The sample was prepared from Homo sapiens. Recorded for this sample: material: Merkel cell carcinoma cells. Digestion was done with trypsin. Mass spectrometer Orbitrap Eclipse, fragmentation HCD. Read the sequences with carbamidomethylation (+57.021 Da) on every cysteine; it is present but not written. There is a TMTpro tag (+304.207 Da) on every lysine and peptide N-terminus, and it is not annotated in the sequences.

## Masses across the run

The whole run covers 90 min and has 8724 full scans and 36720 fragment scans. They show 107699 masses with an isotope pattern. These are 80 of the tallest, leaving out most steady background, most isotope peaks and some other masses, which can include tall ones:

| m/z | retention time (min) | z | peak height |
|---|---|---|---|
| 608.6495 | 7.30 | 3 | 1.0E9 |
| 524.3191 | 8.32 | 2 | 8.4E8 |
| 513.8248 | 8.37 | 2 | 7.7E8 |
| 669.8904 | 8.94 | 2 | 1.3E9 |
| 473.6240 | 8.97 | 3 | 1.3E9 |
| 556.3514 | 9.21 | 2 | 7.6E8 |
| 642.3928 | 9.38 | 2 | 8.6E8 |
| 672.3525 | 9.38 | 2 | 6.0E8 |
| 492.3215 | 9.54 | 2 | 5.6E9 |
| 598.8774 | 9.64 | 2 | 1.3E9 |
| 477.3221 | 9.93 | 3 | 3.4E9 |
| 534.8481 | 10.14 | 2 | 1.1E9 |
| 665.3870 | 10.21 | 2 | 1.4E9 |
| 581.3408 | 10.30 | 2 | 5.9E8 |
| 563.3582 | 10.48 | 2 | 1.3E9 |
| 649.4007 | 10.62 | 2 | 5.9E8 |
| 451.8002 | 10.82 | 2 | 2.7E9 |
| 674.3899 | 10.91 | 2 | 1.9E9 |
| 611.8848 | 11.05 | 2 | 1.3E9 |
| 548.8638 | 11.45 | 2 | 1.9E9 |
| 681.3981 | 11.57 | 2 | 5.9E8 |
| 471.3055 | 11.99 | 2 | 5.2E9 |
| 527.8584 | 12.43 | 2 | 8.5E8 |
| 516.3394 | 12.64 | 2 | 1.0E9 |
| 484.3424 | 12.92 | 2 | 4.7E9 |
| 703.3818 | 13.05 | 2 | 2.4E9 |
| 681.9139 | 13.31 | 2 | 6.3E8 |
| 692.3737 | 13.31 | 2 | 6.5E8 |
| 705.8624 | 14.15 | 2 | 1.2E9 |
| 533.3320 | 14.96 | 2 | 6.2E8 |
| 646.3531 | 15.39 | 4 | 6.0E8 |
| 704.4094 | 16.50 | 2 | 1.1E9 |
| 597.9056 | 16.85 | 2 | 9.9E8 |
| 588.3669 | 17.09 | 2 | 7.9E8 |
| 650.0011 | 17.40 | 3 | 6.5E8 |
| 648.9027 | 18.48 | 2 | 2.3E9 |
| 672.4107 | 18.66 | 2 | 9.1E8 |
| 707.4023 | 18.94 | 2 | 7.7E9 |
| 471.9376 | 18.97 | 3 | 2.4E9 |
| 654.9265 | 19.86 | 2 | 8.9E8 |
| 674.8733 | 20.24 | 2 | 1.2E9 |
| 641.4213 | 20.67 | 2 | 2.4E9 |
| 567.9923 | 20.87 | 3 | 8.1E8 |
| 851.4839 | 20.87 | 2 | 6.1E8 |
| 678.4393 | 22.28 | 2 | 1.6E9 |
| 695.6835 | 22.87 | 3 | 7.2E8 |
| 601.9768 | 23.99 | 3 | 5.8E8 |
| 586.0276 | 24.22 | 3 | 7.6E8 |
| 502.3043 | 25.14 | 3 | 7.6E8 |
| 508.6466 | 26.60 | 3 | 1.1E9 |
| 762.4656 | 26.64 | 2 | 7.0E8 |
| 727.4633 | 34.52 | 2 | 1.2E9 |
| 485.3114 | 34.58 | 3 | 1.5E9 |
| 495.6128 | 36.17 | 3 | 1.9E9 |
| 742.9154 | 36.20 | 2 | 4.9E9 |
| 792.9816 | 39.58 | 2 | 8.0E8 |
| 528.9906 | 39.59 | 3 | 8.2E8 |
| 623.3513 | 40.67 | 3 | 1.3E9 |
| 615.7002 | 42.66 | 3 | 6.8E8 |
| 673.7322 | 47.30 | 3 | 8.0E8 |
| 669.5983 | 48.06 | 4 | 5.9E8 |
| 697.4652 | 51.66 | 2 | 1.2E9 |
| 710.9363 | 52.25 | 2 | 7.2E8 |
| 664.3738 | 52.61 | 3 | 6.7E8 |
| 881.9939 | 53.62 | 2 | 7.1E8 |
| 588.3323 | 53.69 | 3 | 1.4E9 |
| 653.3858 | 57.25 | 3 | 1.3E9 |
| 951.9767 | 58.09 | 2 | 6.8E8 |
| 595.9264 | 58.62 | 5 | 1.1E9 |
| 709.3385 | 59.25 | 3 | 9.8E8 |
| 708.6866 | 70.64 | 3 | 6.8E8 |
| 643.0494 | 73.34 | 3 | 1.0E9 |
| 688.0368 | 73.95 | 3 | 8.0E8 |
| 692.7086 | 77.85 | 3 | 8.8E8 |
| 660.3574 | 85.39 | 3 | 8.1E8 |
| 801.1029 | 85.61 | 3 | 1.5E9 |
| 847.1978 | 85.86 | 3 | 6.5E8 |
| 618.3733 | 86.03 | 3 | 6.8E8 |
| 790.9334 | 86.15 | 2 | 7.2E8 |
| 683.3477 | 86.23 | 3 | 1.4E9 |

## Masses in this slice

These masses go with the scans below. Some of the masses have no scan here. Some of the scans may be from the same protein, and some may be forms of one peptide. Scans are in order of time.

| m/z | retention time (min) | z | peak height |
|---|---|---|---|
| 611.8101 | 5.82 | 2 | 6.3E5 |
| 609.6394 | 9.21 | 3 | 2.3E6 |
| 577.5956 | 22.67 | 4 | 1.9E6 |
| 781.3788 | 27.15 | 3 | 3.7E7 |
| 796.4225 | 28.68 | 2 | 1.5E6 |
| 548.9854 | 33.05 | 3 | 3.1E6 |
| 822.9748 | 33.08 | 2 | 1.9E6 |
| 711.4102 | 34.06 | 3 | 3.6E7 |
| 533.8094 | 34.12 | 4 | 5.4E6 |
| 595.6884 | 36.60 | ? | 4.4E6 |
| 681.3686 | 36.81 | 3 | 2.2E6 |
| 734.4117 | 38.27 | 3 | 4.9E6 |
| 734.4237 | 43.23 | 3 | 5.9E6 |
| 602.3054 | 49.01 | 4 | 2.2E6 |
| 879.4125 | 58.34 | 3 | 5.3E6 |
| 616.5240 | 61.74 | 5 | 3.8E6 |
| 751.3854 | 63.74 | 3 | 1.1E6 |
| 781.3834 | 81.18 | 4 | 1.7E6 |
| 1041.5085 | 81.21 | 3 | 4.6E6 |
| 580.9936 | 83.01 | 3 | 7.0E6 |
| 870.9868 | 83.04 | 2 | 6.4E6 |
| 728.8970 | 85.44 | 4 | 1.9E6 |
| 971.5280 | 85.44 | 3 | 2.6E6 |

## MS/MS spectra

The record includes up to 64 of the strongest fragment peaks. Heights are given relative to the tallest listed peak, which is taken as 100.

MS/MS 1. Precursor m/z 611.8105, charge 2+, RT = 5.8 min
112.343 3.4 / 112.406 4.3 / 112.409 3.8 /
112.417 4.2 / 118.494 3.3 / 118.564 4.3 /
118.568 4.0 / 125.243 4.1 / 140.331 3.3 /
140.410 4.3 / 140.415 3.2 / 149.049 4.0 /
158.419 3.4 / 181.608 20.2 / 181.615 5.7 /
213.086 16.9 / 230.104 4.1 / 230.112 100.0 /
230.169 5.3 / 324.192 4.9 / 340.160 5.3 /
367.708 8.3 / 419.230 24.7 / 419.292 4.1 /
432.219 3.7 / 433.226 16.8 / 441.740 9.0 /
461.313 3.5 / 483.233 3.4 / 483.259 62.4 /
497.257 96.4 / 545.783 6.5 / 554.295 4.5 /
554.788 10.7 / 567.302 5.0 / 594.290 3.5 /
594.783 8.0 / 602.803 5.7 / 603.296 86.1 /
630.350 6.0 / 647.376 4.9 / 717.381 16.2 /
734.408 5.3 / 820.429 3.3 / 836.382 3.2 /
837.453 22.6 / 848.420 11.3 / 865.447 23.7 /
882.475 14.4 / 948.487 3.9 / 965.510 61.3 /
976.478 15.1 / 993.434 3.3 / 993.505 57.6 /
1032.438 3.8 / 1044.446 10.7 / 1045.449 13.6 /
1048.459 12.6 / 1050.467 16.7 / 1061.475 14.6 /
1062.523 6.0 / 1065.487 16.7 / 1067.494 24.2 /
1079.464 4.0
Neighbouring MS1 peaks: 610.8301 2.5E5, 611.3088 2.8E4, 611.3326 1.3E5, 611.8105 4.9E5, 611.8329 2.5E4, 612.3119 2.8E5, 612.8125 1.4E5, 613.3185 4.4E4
Ranked matches: {"RGESMQPN": "98%"}
From: Eukaryotic translation initiation factor 3 subunit G (EIF3G, O75821)
Annotation: y2-NH3 at 213.086; y2 at 230.112; y3-H2O at 340.160; b4²⁺ at 367.708; b5²⁺ at 433.226; b1 at 461.313; b6²⁺ at 497.257; b7²⁺ at 545.783; precursor-H2O²⁺ at 602.803; precursor-NH3²⁺ at 603.296; b3-NH3 at 630.350; b3 at 647.376; b4-NH3 at 717.381; b4 at 734.408; a5 at 837.453; b5-NH3 at 848.420; b5 at 865.447; a6 at 965.510; b6-NH3 at 976.478; b6 at 993.505

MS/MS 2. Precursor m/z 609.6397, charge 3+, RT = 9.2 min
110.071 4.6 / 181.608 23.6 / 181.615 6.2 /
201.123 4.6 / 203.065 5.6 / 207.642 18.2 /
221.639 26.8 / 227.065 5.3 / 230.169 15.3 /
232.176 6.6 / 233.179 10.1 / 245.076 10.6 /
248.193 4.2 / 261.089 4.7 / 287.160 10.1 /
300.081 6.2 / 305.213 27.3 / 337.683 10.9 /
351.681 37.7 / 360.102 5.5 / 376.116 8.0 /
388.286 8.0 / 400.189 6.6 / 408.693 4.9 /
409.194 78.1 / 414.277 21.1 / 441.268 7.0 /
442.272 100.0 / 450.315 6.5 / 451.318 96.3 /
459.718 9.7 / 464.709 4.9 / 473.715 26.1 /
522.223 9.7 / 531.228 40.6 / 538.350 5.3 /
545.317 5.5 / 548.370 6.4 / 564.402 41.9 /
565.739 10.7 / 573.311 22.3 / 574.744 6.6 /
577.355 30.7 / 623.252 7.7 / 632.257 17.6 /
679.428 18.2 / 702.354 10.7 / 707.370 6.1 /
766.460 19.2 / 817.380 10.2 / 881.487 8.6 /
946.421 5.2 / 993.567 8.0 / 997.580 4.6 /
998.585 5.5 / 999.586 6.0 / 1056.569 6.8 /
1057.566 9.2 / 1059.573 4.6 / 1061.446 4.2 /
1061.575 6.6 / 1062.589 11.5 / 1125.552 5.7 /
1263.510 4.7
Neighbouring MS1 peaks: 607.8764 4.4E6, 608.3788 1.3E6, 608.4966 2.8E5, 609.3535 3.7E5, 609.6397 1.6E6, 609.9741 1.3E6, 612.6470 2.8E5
Ranked matches: {"HMEDEDSDLK": "99%"}
From: Ceramide kinase (CERK, Q8TCT0)
Annotation: imm(H) at 110.071; internal DS at 203.065; b1²⁺ at 221.639; internal ED-H2O at 227.065; internal ED at 245.076; internal ME at 261.089; b2²⁺ at 287.160; whole tag at 305.213; b3²⁺ at 351.681; internal DED at 360.102; internal MED at 376.116; b4-H2O²⁺ at 400.189; b4²⁺ at 409.194; a1 at 414.277; b1 at 442.272; y1 at 451.318; b5-H2O²⁺ at 464.709; b5²⁺ at 473.715; b6-H2O²⁺ at 522.223; b6²⁺ at 531.228; a2 at 545.317; y2 at 564.402; b7-H2O²⁺ at 565.739; b2 at 573.311; b7²⁺ at 574.744; b8-H2O²⁺ at 623.252; b8²⁺ at 632.257; y3 at 679.428; b3 at 702.354; y4 at 766.460; b4 at 817.380; y5 at 881.487; b5 at 946.421; b6 at 1061.446; y7 at 1125.552; b8 at 1263.510

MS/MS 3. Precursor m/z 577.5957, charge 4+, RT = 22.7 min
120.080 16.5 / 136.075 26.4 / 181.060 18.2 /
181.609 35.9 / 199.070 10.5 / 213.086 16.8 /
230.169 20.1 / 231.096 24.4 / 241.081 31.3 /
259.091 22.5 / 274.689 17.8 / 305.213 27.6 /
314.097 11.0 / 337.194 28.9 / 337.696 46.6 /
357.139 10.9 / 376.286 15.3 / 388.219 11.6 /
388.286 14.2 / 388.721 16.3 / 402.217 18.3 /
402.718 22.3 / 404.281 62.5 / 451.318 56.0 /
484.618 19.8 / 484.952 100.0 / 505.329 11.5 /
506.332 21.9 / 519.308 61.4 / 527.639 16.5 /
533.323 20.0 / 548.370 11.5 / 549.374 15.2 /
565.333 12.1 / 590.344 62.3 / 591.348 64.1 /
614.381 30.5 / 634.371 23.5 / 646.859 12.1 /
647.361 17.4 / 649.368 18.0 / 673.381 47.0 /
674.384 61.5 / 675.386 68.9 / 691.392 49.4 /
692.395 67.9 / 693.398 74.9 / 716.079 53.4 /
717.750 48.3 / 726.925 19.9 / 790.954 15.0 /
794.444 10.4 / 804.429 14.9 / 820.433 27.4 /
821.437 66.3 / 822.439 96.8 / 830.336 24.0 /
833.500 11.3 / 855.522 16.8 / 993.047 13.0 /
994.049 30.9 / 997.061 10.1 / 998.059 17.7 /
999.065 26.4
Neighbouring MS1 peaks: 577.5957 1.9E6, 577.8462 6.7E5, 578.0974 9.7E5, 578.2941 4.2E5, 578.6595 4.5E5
Ranked matches: {"RMELKADQLYK": "90%"}
From: Pyruvate dehydrogenase E1 component subunit alpha, somatic form, mitochondrial (PDHA1, P08559) (or a close relative)
Annotation: imm(Y) at 136.075; whole tag at 305.213; y1 at 451.318; b7³⁺ at 484.952; b8³⁺ at 527.639; b9³⁺ at 565.333; y2 at 614.381; a3 at 693.398; b7²⁺ at 726.925; b8²⁺ at 790.954; y4 at 855.522

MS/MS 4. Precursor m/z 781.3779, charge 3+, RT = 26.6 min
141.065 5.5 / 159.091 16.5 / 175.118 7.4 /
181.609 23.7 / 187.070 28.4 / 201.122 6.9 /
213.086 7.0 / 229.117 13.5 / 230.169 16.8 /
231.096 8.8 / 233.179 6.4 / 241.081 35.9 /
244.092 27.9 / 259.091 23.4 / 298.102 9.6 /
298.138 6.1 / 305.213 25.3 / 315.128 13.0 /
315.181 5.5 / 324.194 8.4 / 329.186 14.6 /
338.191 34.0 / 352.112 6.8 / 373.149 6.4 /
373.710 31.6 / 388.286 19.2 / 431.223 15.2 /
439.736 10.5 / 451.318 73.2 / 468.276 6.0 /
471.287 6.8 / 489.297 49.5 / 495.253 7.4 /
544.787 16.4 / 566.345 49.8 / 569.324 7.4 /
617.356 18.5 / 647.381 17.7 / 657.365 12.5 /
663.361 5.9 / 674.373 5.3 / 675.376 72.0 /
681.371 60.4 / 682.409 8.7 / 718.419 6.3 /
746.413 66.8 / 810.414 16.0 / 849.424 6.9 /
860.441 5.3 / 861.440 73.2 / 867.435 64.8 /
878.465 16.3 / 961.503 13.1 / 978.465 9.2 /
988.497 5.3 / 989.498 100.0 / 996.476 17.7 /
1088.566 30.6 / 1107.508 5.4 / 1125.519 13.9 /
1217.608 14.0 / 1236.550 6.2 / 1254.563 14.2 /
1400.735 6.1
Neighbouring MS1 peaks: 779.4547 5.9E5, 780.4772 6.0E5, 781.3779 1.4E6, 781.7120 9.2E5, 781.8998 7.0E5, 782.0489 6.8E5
Ranked matches: {"PSWADQVEEEGEDDK": "99%"}
From: Eukaryotic translation initiation factor 3 subunit G (EIF3G, O75821)
Annotation: imm(W) at 159.091; internal AD at 187.070; internal VE-CO at 201.122; internal VE at 229.117; internal EE-CO at 231.096; internal EE-H2O at 241.081; internal DQ at 244.092; internal EE at 259.091; whole tag at 305.213; internal ADQ at 315.128; internal WAD at 373.149; y1 at 451.318; b2-H2O at 471.287; b2 at 489.297; y2 at 566.345; a3 at 647.381; b3-H2O at 657.365; y3-H2O at 663.361; b3 at 675.376; y3 at 681.371; a4 at 718.419; b4 at 746.413; y4 at 810.414; y5-H2O at 849.424; b5 at 861.440; y5 at 867.435; a6 at 961.503; y6-H2O at 978.465; b6 at 989.498; y6 at 996.476; b7 at 1088.566; y7-H2O at 1107.508; y7 at 1125.519; b8 at 1217.608; y8-H2O at 1236.550; y8 at 1254.563

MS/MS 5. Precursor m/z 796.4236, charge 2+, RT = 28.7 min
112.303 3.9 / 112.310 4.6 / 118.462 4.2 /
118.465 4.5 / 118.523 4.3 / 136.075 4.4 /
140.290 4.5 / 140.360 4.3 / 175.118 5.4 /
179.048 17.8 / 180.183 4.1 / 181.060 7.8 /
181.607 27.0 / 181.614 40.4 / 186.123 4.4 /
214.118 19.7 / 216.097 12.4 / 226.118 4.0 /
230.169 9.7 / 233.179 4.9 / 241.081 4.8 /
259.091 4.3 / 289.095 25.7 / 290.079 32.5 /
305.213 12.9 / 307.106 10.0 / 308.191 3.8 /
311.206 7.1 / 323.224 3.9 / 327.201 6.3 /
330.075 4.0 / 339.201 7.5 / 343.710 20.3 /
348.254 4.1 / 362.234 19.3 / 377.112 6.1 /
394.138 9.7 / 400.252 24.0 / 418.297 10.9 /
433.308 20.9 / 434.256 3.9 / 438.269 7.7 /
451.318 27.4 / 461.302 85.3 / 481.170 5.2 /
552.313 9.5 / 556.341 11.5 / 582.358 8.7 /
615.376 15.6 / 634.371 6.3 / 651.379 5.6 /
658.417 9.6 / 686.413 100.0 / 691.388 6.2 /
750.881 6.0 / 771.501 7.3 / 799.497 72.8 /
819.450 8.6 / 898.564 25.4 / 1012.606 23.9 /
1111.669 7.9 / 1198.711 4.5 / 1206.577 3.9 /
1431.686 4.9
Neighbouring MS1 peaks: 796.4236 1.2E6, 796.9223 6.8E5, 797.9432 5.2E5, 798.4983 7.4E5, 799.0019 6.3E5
Ranked matches: {"GVPGAIVNVSSQC": "99%"}
From: L-xylulose reductase (DCXR, Q7Z4W1)
Annotation: y1 at 179.048; internal VN-CO at 186.123; internal VN at 214.118; internal SQ at 216.097; internal PGA at 226.118; y2-H2O at 289.095; y2-NH3 at 290.079; whole tag at 305.213; y2 at 307.106; internal IVN at 327.201; internal PGAI at 339.201; b1 at 362.234; y3-NH3 at 377.112; y3 at 394.138; a2 at 433.308; internal PGAIV at 438.269; b2 at 461.302; y4 at 481.170; internal PGAIVN at 552.313; b4 at 615.376; a5 at 658.417; b5 at 686.413; a6 at 771.501; b6 at 799.497; b7 at 898.564; b8 at 1012.606; b9 at 1111.669; b10 at 1198.711

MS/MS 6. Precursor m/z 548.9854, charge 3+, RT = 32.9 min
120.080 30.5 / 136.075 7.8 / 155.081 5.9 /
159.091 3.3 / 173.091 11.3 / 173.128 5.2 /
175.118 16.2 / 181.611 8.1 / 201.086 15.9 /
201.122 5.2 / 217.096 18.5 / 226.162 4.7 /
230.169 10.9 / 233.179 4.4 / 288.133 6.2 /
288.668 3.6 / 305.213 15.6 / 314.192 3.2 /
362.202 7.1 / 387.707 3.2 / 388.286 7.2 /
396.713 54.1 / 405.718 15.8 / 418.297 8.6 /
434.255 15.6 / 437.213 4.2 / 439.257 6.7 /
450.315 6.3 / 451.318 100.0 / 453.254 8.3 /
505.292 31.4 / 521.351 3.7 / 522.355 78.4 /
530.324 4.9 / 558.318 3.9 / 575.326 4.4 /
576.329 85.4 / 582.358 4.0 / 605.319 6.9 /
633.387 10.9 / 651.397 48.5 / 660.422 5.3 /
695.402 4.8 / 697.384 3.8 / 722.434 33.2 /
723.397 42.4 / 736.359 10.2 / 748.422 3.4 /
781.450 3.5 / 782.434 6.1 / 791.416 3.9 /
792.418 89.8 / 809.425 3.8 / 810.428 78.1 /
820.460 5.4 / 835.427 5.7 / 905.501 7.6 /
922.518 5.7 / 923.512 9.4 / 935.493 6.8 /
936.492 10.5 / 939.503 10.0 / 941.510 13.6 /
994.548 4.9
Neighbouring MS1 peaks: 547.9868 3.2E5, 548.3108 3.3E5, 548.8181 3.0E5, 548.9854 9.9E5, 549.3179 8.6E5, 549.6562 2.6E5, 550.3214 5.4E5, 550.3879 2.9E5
Ranked matches: {"EAAFSLAEAK": "99%"}
From: V-type proton ATPase subunit D (ATP6V1D, Q9Y5K8)
Annotation: imm(F) at 120.080; internal AE-CO at 173.091; internal SL-CO at 173.128; internal AE at 201.086; internal SL at 201.122; y1²⁺ at 226.162; whole tag at 305.213; b1 at 434.255; y1 at 451.318; b2 at 505.292; y2 at 522.355; b3-H2O at 558.318; b3 at 576.329; y3-H2O at 633.387; y3 at 651.397; a4 at 695.402; y4 at 722.434; b4 at 723.397; a5 at 782.434; b5-H2O at 792.418; b5 at 810.428; b6-H2O at 905.501; b6 at 923.512; b7 at 994.548
Further peaks fit a co-eluting peptide: DAGGMVIDMK/3 at m/z 548.97, with y2 at 582.358; b4 at 605.319; y3 at 697.384; b5 at 736.359; b6 at 835.427

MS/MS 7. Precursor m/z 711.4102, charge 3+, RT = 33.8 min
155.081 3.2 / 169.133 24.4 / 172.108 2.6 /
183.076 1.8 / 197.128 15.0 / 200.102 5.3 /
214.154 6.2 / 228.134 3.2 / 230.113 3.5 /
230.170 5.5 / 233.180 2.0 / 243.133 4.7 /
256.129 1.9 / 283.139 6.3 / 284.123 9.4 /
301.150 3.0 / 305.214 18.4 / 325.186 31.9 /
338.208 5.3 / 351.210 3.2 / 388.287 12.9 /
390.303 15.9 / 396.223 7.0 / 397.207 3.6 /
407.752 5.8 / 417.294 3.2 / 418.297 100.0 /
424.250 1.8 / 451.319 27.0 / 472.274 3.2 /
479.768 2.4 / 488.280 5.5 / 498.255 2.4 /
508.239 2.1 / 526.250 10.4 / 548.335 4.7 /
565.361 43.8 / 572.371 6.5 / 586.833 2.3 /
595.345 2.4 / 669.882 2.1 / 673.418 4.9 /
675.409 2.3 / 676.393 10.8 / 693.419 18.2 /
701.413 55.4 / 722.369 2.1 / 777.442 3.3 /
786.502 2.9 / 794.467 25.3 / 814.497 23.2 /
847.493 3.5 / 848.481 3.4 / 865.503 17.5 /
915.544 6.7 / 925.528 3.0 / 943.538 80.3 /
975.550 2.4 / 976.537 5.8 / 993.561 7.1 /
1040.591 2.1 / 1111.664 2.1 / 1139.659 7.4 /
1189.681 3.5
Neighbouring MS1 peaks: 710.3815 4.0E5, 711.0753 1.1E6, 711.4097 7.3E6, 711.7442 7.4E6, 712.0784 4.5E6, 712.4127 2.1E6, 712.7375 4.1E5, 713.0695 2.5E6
Ranked matches: {"LPGELEPVQATQNK": "99%"}
From: Eukaryotic translation initiation factor 3 subunit G (EIF3G, O75821)
Annotation: internal PG at 155.081; internal PV-CO at 169.133; internal QA-CO at 172.108; internal PV at 197.128; internal QA at 200.102; internal VQ at 228.134; internal TQ at 230.113; internal EL at 243.133; internal QAT-H2O at 283.139; internal PGE at 284.123; internal QAT at 301.150; whole tag at 305.214; internal PVQ at 325.186; a1 at 390.303; internal PVQA at 396.223; internal PGEL at 397.207; b1 at 418.297; y5-H2O²⁺ at 424.250; y1 at 451.319; y6-H2O²⁺ at 488.280; internal PGELE at 526.250; y2-NH3 at 548.335; y2 at 565.361; b3 at 572.371; y8-NH3²⁺ at 586.833; y8²⁺ at 595.345; a4 at 673.418; y3-H2O at 675.409; y3-NH3 at 676.393; y3 at 693.419; b4 at 701.413; y4-NH3 at 777.442; a5 at 786.502; y4 at 794.467; b5 at 814.497; y5-H2O at 847.493; y5-NH3 at 848.481; y5 at 865.503; a6 at 915.544; b6-H2O at 925.528; b6 at 943.538; y6-H2O at 975.550; y6-NH3 at 976.537; y6 at 993.561; b7 at 1040.591; a8 at 1111.664; b8 at 1139.659; y8 at 1189.681

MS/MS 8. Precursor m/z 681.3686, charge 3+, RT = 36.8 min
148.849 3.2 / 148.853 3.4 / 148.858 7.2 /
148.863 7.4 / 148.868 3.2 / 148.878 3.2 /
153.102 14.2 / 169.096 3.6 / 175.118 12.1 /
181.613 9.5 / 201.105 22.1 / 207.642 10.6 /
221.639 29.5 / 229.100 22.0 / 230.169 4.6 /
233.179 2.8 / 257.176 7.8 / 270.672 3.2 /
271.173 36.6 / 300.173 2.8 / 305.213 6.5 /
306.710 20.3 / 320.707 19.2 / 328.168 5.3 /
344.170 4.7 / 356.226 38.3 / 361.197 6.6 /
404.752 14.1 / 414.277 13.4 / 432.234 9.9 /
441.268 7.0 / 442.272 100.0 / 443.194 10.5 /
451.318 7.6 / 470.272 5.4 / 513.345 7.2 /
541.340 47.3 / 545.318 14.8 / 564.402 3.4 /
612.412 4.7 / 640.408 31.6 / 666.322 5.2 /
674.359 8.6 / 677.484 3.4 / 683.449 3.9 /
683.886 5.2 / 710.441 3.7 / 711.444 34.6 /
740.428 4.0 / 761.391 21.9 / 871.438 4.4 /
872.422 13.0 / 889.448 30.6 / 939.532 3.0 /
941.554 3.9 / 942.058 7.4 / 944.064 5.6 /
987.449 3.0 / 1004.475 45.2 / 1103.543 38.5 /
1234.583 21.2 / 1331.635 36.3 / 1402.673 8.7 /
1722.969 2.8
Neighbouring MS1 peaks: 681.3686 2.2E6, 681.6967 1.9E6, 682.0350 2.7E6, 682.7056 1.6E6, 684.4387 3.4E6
Ranked matches: {"HVVAPMVDQSELAWR": "90%"}
From: tRNA-dihydrouridine(16/17) synthase [NAD(P)(+)]-like (DUS1L, Q6P1R4)
Annotation: internal AP at 169.096; y1 at 175.118; internal PM-CO at 201.105; b1²⁺ at 221.639; internal PM at 229.100; b2²⁺ at 271.173; whole tag at 305.213; b3²⁺ at 320.707; internal PMV at 328.168; y2-NH3 at 344.170; b4²⁺ at 356.226; y2 at 361.197; b5²⁺ at 404.752; a1 at 414.277; y3 at 432.234; b1 at 442.272; internal PMVD at 443.194; b6²⁺ at 470.272; a2 at 513.345; b2 at 541.340; y4 at 545.318; a3 at 612.412; b3 at 640.408; y11²⁺ at 666.322; y5 at 674.359; a4 at 683.449; b4 at 711.444; y6 at 761.391; y7-H2O at 871.438; y7-NH3 at 872.422; y7 at 889.448; b6 at 939.532; y8-NH3 at 987.449; y8 at 1004.475; y9 at 1103.543; y10 at 1234.583; y11 at 1331.635; y12 at 1402.673

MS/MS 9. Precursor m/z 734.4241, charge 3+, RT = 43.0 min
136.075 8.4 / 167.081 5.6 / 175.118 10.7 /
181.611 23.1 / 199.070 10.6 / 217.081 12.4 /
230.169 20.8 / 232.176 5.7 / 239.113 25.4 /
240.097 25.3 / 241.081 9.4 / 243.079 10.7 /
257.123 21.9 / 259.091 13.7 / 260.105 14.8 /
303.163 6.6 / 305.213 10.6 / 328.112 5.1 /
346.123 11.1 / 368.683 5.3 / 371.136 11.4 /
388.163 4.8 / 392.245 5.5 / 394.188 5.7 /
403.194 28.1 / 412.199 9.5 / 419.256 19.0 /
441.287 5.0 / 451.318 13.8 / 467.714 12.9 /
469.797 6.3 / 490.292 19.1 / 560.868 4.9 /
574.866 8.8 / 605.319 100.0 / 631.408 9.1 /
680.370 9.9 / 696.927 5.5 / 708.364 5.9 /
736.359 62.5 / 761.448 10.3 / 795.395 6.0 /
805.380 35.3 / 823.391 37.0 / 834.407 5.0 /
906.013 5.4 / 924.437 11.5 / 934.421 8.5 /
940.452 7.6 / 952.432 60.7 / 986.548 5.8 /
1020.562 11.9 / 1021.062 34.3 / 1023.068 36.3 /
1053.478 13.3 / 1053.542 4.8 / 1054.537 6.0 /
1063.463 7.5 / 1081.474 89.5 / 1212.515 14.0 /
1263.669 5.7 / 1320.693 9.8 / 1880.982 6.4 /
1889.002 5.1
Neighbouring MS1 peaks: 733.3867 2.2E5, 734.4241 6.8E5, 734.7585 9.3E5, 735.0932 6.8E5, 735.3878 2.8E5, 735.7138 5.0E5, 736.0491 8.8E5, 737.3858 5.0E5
Ranked matches: {"SGKGPILMELQTYR": "90%"}
From: Pyruvate dehydrogenase E1 component subunit alpha, somatic form, mitochondrial (PDHA1, P08559) (or a close relative)
Annotation: imm(Y) at 136.075; y1 at 175.118; whole tag at 305.213; b1 at 392.245; b3²⁺ at 441.287; b4²⁺ at 469.797; b6²⁺ at 574.866; b7²⁺ at 631.408; y5 at 680.370; b8²⁺ at 696.927; b9²⁺ at 761.448; y7 at 940.452; y8 at 1053.542; y8 isotope at 1054.537; y10 at 1263.669; y11 at 1320.693

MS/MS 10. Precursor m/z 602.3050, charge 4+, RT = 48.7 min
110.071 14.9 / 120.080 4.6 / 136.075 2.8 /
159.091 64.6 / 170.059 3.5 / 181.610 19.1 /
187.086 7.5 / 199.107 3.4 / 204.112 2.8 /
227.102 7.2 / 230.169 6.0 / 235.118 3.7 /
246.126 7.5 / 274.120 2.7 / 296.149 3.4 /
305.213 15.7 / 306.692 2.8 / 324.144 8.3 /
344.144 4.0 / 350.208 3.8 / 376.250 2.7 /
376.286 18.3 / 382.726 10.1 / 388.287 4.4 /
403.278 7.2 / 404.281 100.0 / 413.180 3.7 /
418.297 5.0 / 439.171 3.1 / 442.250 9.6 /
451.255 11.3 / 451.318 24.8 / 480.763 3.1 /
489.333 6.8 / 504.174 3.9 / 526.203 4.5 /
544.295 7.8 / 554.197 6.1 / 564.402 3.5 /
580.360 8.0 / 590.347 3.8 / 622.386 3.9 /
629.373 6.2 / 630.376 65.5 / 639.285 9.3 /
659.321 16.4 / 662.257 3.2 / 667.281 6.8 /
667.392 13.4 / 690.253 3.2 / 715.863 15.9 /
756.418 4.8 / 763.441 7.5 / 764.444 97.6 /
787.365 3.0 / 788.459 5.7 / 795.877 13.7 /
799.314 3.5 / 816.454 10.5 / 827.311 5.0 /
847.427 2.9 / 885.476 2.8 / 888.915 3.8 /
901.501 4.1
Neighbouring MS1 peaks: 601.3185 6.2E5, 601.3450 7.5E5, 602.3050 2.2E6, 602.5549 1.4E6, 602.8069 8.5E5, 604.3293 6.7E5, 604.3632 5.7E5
Ranked matches: {"VPEWCLDDWHPSEK": "99%"}
From: NADH dehydrogenase [ubiquinone] 1 beta subcomplex subunit 9 (NDUFB9, Q9Y6M9)
Annotation: imm(H) at 110.071; imm(W) at 159.091; internal PE-CO at 199.107; internal PE at 227.102; internal HP at 235.118; internal CL-CO at 246.126; internal CL at 274.120; internal WH-CO at 296.149; whole tag at 305.213; internal WH at 324.144; internal LDD at 344.144; a1 at 376.286; y4²⁺ at 382.726; b1 at 404.281; internal PEW at 413.180; internal DWH at 439.171; y5-H2O²⁺ at 442.250; y5²⁺ at 451.255; y1 at 451.318; internal CLDD at 504.174; y6²⁺ at 544.295; internal DDWH at 554.197; y2 at 580.360; b3 at 630.376; y8²⁺ at 659.321; y3 at 667.392; y9²⁺ at 715.863; y4 at 764.444; y10-NH3²⁺ at 787.365; a4 at 788.459; y10²⁺ at 795.877; b4 at 816.454; y11²⁺ at 888.915; y5 at 901.501

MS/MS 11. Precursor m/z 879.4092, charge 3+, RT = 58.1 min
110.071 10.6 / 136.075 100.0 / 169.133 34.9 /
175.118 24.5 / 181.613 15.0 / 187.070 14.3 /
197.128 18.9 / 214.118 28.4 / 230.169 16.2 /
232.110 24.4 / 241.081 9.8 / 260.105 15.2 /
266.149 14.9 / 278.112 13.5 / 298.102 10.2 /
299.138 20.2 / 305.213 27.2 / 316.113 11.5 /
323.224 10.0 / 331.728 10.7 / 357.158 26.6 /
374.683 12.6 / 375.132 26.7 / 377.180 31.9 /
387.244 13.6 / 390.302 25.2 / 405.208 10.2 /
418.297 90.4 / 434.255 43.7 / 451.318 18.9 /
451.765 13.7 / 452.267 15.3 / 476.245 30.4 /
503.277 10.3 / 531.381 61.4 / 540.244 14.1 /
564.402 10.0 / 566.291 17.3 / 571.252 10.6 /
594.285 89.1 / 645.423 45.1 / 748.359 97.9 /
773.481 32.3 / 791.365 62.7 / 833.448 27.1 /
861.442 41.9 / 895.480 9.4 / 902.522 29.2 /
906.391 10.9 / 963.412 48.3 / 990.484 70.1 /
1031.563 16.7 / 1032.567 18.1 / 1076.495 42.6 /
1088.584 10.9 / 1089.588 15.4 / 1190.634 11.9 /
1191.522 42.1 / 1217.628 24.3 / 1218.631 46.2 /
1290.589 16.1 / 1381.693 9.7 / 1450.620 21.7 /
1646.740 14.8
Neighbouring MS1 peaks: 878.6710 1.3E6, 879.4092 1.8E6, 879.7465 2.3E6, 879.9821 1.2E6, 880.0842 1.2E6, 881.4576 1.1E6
Ranked matches: {"ECPGIEPVCVDLGDWEATER": "99%"}
From: L-xylulose reductase (DCXR, Q7Z4W1)
Annotation: y1 at 175.118; whole tag at 305.213; internal PVC at 357.158; internal CVD at 375.132; y3 at 405.208; b1 at 434.255; y4 at 476.245; a2 at 566.291; internal PVCVD at 571.252; b2 at 594.285; b4 at 748.359; y6 at 791.365; a5 at 833.448; b5 at 861.442; y7 at 906.391; y8 at 963.412; b6 at 990.484; y9 at 1076.495; y10 at 1191.522; y11 at 1290.589; y12 at 1450.620; y14 at 1646.740

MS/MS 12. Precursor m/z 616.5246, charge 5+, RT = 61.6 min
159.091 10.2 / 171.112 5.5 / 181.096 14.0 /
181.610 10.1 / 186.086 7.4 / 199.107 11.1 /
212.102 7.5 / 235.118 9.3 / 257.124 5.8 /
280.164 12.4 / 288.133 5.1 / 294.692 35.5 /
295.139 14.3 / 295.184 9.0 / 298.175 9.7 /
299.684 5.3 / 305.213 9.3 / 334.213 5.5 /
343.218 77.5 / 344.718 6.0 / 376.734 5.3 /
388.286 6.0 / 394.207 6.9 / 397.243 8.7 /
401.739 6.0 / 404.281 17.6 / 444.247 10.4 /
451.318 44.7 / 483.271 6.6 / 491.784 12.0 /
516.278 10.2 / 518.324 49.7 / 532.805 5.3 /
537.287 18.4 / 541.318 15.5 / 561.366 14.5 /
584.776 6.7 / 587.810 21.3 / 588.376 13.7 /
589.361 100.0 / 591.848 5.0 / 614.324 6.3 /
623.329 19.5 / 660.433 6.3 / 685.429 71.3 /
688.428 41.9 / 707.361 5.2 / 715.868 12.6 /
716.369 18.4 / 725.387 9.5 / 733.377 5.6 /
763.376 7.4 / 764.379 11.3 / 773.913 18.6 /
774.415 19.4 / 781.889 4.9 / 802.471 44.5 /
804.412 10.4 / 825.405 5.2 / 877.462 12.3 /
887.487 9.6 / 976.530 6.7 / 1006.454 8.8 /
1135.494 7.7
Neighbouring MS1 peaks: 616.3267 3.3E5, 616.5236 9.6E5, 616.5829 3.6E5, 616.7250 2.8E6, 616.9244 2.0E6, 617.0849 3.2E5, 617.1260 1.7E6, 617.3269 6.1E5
Ranked matches: {"VNAVNPTVVMTSMGQATWSDPHK": "99%"}
From: L-xylulose reductase (DCXR, Q7Z4W1)
Annotation: imm(W) at 159.091; internal AV at 171.112; internal PT-H2O at 181.096; internal NA at 186.086; internal PT at 199.107; internal NP at 212.102; internal PH at 235.118; internal GQA at 257.124; internal PTV-H2O at 280.164; internal TW at 288.133; y2²⁺ at 294.692; internal PTV at 298.175; whole tag at 305.213; y3²⁺ at 343.218; internal PTVV at 397.243; b1 at 404.281; y5²⁺ at 444.247; y1 at 451.318; b2 at 518.324; y6²⁺ at 537.287; a3 at 561.366; y7²⁺ at 587.810; y2 at 588.376; b3 at 589.361; y8-H2O²⁺ at 614.324; y8²⁺ at 623.329; a4 at 660.433; y3 at 685.429; b4 at 688.428; y10-NH3²⁺ at 707.361; y10²⁺ at 715.868; y10²⁺ isotope at 716.369; b5 at 802.471; y5 at 887.487

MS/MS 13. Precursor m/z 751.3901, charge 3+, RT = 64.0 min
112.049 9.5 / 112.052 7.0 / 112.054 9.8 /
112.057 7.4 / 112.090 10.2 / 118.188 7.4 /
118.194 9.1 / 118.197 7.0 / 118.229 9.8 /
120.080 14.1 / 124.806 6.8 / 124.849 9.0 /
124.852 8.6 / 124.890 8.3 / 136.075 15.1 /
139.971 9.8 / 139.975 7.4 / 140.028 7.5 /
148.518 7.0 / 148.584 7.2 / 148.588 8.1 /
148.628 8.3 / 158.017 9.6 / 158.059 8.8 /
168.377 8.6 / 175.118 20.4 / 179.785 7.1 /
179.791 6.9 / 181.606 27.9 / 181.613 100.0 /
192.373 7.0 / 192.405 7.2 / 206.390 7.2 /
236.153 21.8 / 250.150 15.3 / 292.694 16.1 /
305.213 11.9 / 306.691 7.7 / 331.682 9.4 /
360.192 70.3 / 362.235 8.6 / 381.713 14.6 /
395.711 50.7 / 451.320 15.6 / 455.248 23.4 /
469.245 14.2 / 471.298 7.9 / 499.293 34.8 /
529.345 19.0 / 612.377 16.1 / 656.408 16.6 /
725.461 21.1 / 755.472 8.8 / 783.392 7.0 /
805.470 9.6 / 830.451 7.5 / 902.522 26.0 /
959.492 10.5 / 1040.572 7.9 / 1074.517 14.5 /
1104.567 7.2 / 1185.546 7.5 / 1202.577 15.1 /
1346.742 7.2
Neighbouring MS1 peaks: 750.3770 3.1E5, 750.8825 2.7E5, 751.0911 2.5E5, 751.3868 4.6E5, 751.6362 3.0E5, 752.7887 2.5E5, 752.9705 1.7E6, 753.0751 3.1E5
Ranked matches: {"GHYGAFLQDEWDLLQR": "90%"}
From: tRNA-dihydrouridine(16/17) synthase [NAD(P)(+)]-like (DUS1L, Q6P1R4)
Annotation: imm(F) at 120.080; imm(Y) at 136.075; y1 at 175.118; b2²⁺ at 250.150; whole tag at 305.213; b3²⁺ at 331.682; b4²⁺ at 360.192; b1 at 362.235; b5²⁺ at 395.711; b6²⁺ at 469.245; a2 at 471.298; b2 at 499.293; y4 at 529.345; y6 at 830.451; y7 at 959.492; y8 at 1074.517; y9-NH3 at 1185.546; y9 at 1202.577

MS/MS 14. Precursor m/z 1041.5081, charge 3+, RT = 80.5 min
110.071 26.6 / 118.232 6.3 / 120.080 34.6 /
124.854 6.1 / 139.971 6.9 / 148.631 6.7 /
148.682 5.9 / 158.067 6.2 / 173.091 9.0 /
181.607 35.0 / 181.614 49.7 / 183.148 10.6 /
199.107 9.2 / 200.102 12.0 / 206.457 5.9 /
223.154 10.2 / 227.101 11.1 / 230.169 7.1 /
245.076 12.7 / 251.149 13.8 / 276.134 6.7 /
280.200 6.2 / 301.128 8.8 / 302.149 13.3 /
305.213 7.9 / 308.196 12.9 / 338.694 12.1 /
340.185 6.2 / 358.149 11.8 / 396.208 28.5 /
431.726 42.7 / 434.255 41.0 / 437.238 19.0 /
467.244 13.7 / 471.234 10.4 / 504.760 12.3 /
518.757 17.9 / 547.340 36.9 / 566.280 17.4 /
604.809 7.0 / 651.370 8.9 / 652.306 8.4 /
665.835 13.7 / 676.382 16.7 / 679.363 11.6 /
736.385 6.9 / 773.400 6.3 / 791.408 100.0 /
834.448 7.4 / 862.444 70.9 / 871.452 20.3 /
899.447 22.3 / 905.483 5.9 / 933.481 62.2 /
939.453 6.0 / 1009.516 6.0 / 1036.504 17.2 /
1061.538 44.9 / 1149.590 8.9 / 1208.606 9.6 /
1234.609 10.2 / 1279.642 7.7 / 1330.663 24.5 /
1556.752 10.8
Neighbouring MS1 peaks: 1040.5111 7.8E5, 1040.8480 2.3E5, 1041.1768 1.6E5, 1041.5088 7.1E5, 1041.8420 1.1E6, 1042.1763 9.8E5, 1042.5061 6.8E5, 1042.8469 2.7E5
Ranked matches: {"EIEDAAQFATADPEPPLEELGYHIY": "99%"}
From: Pyruvate dehydrogenase E1 component subunit alpha, somatic form, mitochondrial (PDHA1, P08559)
Annotation: imm(H) at 110.071; imm(F) at 120.080; internal AT at 173.091; internal PE-CO at 199.107; internal AQ at 200.102; internal HI-CO at 223.154; internal PE at 227.101; internal ED at 245.076; internal HI at 251.149; internal QF at 276.134; internal YH at 301.128; whole tag at 305.213; internal PPL at 308.196; internal PLE at 340.185; internal GYH at 358.149; b1 at 434.255; internal EPPL at 437.238; internal LGYH at 471.234; b2 at 547.340; internal PPLEE at 566.280; y5 at 652.306; y11²⁺ at 665.835; b3 at 676.382; internal PPLEEL at 679.363; b4-H2O at 773.400; b4 at 791.408; a5 at 834.448; b5 at 862.444; a6 at 905.483; b6 at 933.481; b7 at 1061.538; b8 at 1208.606; b9 at 1279.642; y11 at 1330.663; y13 at 1556.752

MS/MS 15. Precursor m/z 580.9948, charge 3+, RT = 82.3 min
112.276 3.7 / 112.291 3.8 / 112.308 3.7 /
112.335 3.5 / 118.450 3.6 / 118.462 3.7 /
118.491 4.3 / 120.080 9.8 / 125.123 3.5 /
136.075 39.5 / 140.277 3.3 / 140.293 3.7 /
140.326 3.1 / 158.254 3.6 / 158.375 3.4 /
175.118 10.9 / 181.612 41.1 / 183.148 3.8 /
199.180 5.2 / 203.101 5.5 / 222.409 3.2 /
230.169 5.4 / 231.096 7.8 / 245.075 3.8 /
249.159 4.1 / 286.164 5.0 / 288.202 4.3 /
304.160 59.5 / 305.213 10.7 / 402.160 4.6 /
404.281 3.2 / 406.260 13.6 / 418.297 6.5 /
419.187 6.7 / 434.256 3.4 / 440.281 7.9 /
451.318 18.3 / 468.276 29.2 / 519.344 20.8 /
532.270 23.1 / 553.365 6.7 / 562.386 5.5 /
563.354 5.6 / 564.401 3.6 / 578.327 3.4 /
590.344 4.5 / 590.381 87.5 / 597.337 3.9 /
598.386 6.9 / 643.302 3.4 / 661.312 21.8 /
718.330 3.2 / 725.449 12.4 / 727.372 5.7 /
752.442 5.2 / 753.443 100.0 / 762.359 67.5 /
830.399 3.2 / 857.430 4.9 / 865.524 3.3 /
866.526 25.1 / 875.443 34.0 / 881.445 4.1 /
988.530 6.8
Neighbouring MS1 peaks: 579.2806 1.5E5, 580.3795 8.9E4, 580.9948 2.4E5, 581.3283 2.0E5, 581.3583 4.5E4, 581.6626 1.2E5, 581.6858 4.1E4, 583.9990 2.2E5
Ranked matches: {"TLAYIITELDER": "99%"}
From: V-type proton ATPase subunit D (ATP6V1D, Q9Y5K8)
Annotation: imm(Y) at 136.075; y1 at 175.118; internal TE-CO at 203.101; internal TE at 231.096; internal DE at 245.075; y2 at 304.160; whole tag at 305.213; y3-NH3 at 402.160; b1 at 406.260; y3 at 419.187; b2 at 519.344; y4 at 532.270; a3 at 562.386; b3 at 590.381; y5-H2O at 643.302; y5 at 661.312; a4 at 725.449; b4 at 753.443; y6 at 762.359; y7-H2O at 857.430; b5 at 866.526; y7 at 875.443; y8 at 988.530

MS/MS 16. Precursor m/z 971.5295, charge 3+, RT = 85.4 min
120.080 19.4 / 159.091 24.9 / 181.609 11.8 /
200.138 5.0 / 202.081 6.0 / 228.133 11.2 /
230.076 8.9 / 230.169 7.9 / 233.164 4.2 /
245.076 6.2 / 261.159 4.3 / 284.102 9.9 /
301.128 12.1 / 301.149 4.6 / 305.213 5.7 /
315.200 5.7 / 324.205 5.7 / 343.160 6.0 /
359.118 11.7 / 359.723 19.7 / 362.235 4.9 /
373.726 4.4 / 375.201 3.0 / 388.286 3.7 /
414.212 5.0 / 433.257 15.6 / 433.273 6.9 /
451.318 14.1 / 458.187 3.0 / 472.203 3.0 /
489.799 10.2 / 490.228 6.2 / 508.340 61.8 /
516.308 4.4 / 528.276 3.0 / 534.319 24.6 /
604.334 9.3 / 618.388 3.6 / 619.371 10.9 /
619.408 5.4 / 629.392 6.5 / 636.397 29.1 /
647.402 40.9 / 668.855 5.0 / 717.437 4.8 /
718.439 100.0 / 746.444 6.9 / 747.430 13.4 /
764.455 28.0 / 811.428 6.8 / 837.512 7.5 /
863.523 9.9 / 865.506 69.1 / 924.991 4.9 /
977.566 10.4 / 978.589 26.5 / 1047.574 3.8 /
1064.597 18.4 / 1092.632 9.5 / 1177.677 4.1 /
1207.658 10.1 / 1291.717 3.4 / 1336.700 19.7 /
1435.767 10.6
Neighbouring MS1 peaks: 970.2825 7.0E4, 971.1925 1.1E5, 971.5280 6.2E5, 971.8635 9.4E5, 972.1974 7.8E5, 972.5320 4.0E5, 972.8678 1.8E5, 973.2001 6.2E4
Ranked matches: {"GATLAFLNDEVWNLSNVQQGK": "99%"}
From: Quinone oxidoreductase-like protein 1 (CRYZL1, O95825)
Annotation: imm(F) at 120.080; imm(W) at 159.091; internal LN-CO at 200.138; internal SN at 202.081; internal LN at 228.133; internal ND at 230.076; internal FL-CO at 233.164; internal DE at 245.076; internal FL at 261.159; internal WN at 301.128; internal SNV at 301.149; whole tag at 305.213; internal LND at 343.160; internal NDE at 359.118; b1 at 362.235; internal FLN at 375.201; internal WNL at 414.212; b2 at 433.273; y1 at 451.318; internal NDEV at 458.187; internal LNDE at 472.203; internal FLND at 490.228; y2 at 508.340; b3-H2O at 516.308; b3 at 534.319; y3-H2O at 618.388; y3-NH3 at 619.371; a4 at 619.408; b4-H2O at 629.392; y3 at 636.397; b4 at 647.402; b5 at 718.439; y4-H2O at 746.444; y4-NH3 at 747.430; y4 at 764.455; a6 at 837.512; y5 at 863.523; b6 at 865.506; y6 at 977.566; b7 at 978.589; y7-NH3 at 1047.574; y7 at 1064.597; b8 at 1092.632; y8 at 1177.677; b9 at 1207.658; y9 at 1291.717; b10 at 1336.700; b11 at 1435.767

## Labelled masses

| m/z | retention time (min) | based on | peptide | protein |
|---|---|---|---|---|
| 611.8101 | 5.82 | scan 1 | RGESMQPN | EIF3G |
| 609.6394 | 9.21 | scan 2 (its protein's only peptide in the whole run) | HMEDEDSDLK | CERK (rests on one peptide) |
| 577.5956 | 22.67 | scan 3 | RMELKADQLYK | PDHA1 (or a close relative) |
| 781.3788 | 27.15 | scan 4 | PSWADQVEEEGEDDK | EIF3G |
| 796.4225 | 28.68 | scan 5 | GVPGAIVNVSSQC | DCXR |
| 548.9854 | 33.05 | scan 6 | EAAFSLAEAK | ATP6V1D |
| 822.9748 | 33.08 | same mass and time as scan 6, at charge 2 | EAAFSLAEAK | ATP6V1D |
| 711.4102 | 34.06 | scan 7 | LPGELEPVQATQNK | EIF3G |
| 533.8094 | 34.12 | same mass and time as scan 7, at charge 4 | LPGELEPVQATQNK | EIF3G |
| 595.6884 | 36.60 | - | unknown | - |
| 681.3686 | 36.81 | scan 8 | HVVAPMVDQSELAWR | DUS1L |
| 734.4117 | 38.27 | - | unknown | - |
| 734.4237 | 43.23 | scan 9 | SGKGPILMELQTYR | PDHA1 (or a close relative) |
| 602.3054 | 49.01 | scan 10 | VPEWCLDDWHPSEK | NDUFB9 |
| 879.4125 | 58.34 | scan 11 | ECPGIEPVCVDLGDWEATER | DCXR |
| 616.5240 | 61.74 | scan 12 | VNAVNPTVVMTSMGQATWSDPHK | DCXR |
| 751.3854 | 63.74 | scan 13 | GHYGAFLQDEWDLLQR | DUS1L |
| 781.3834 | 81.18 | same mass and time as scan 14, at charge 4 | EIEDAAQFATADPEPPLEELGYHIY | PDHA1 |
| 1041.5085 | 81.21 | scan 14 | EIEDAAQFATADPEPPLEELGYHIY | PDHA1 |
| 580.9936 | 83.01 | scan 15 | TLAYIITELDER | ATP6V1D |
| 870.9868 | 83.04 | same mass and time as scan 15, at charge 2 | TLAYIITELDER | ATP6V1D |
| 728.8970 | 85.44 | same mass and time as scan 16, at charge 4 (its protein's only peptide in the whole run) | GATLAFLNDEVWNLSNVQQGK | CRYZL1 (rests on one peptide) |
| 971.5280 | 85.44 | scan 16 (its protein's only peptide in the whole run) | GATLAFLNDEVWNLSNVQQGK | CRYZL1 (rests on one peptide) |

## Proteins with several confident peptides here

- Scans 1, 4 and 7: 3 peptides of Eukaryotic translation initiation factor 3 subunit G (EIF3G, O75821). These scans cover residues 10-24, 196-209 and 225-232 of its 320 residues.
- Scans 3, 9 and 14: 3 peptides of Pyruvate dehydrogenase E1 component subunit alpha, somatic form, mitochondrial (PDHA1, P08559). These scans cover residues 73-83, 275-288 and 345-369 of its 390 residues. 2 of the peptides could also come from a close relative.
- Scans 5, 11 and 12: 3 peptides of L-xylulose reductase (DCXR, Q7Z4W1). These scans cover residues 50-69, 126-138 and 174-196 of its 244 residues.
- Scans 6 and 15: 2 peptides of V-type proton ATPase subunit D (ATP6V1D, Q9Y5K8). These scans cover residues 64-73 and 183-194 of its 247 residues.
- Scans 8 and 13: 2 peptides of tRNA-dihydrouridine(16/17) synthase [NAD(P)(+)]-like (DUS1L, Q6P1R4). These scans cover residues 19-33 and 116-131 of its 473 residues.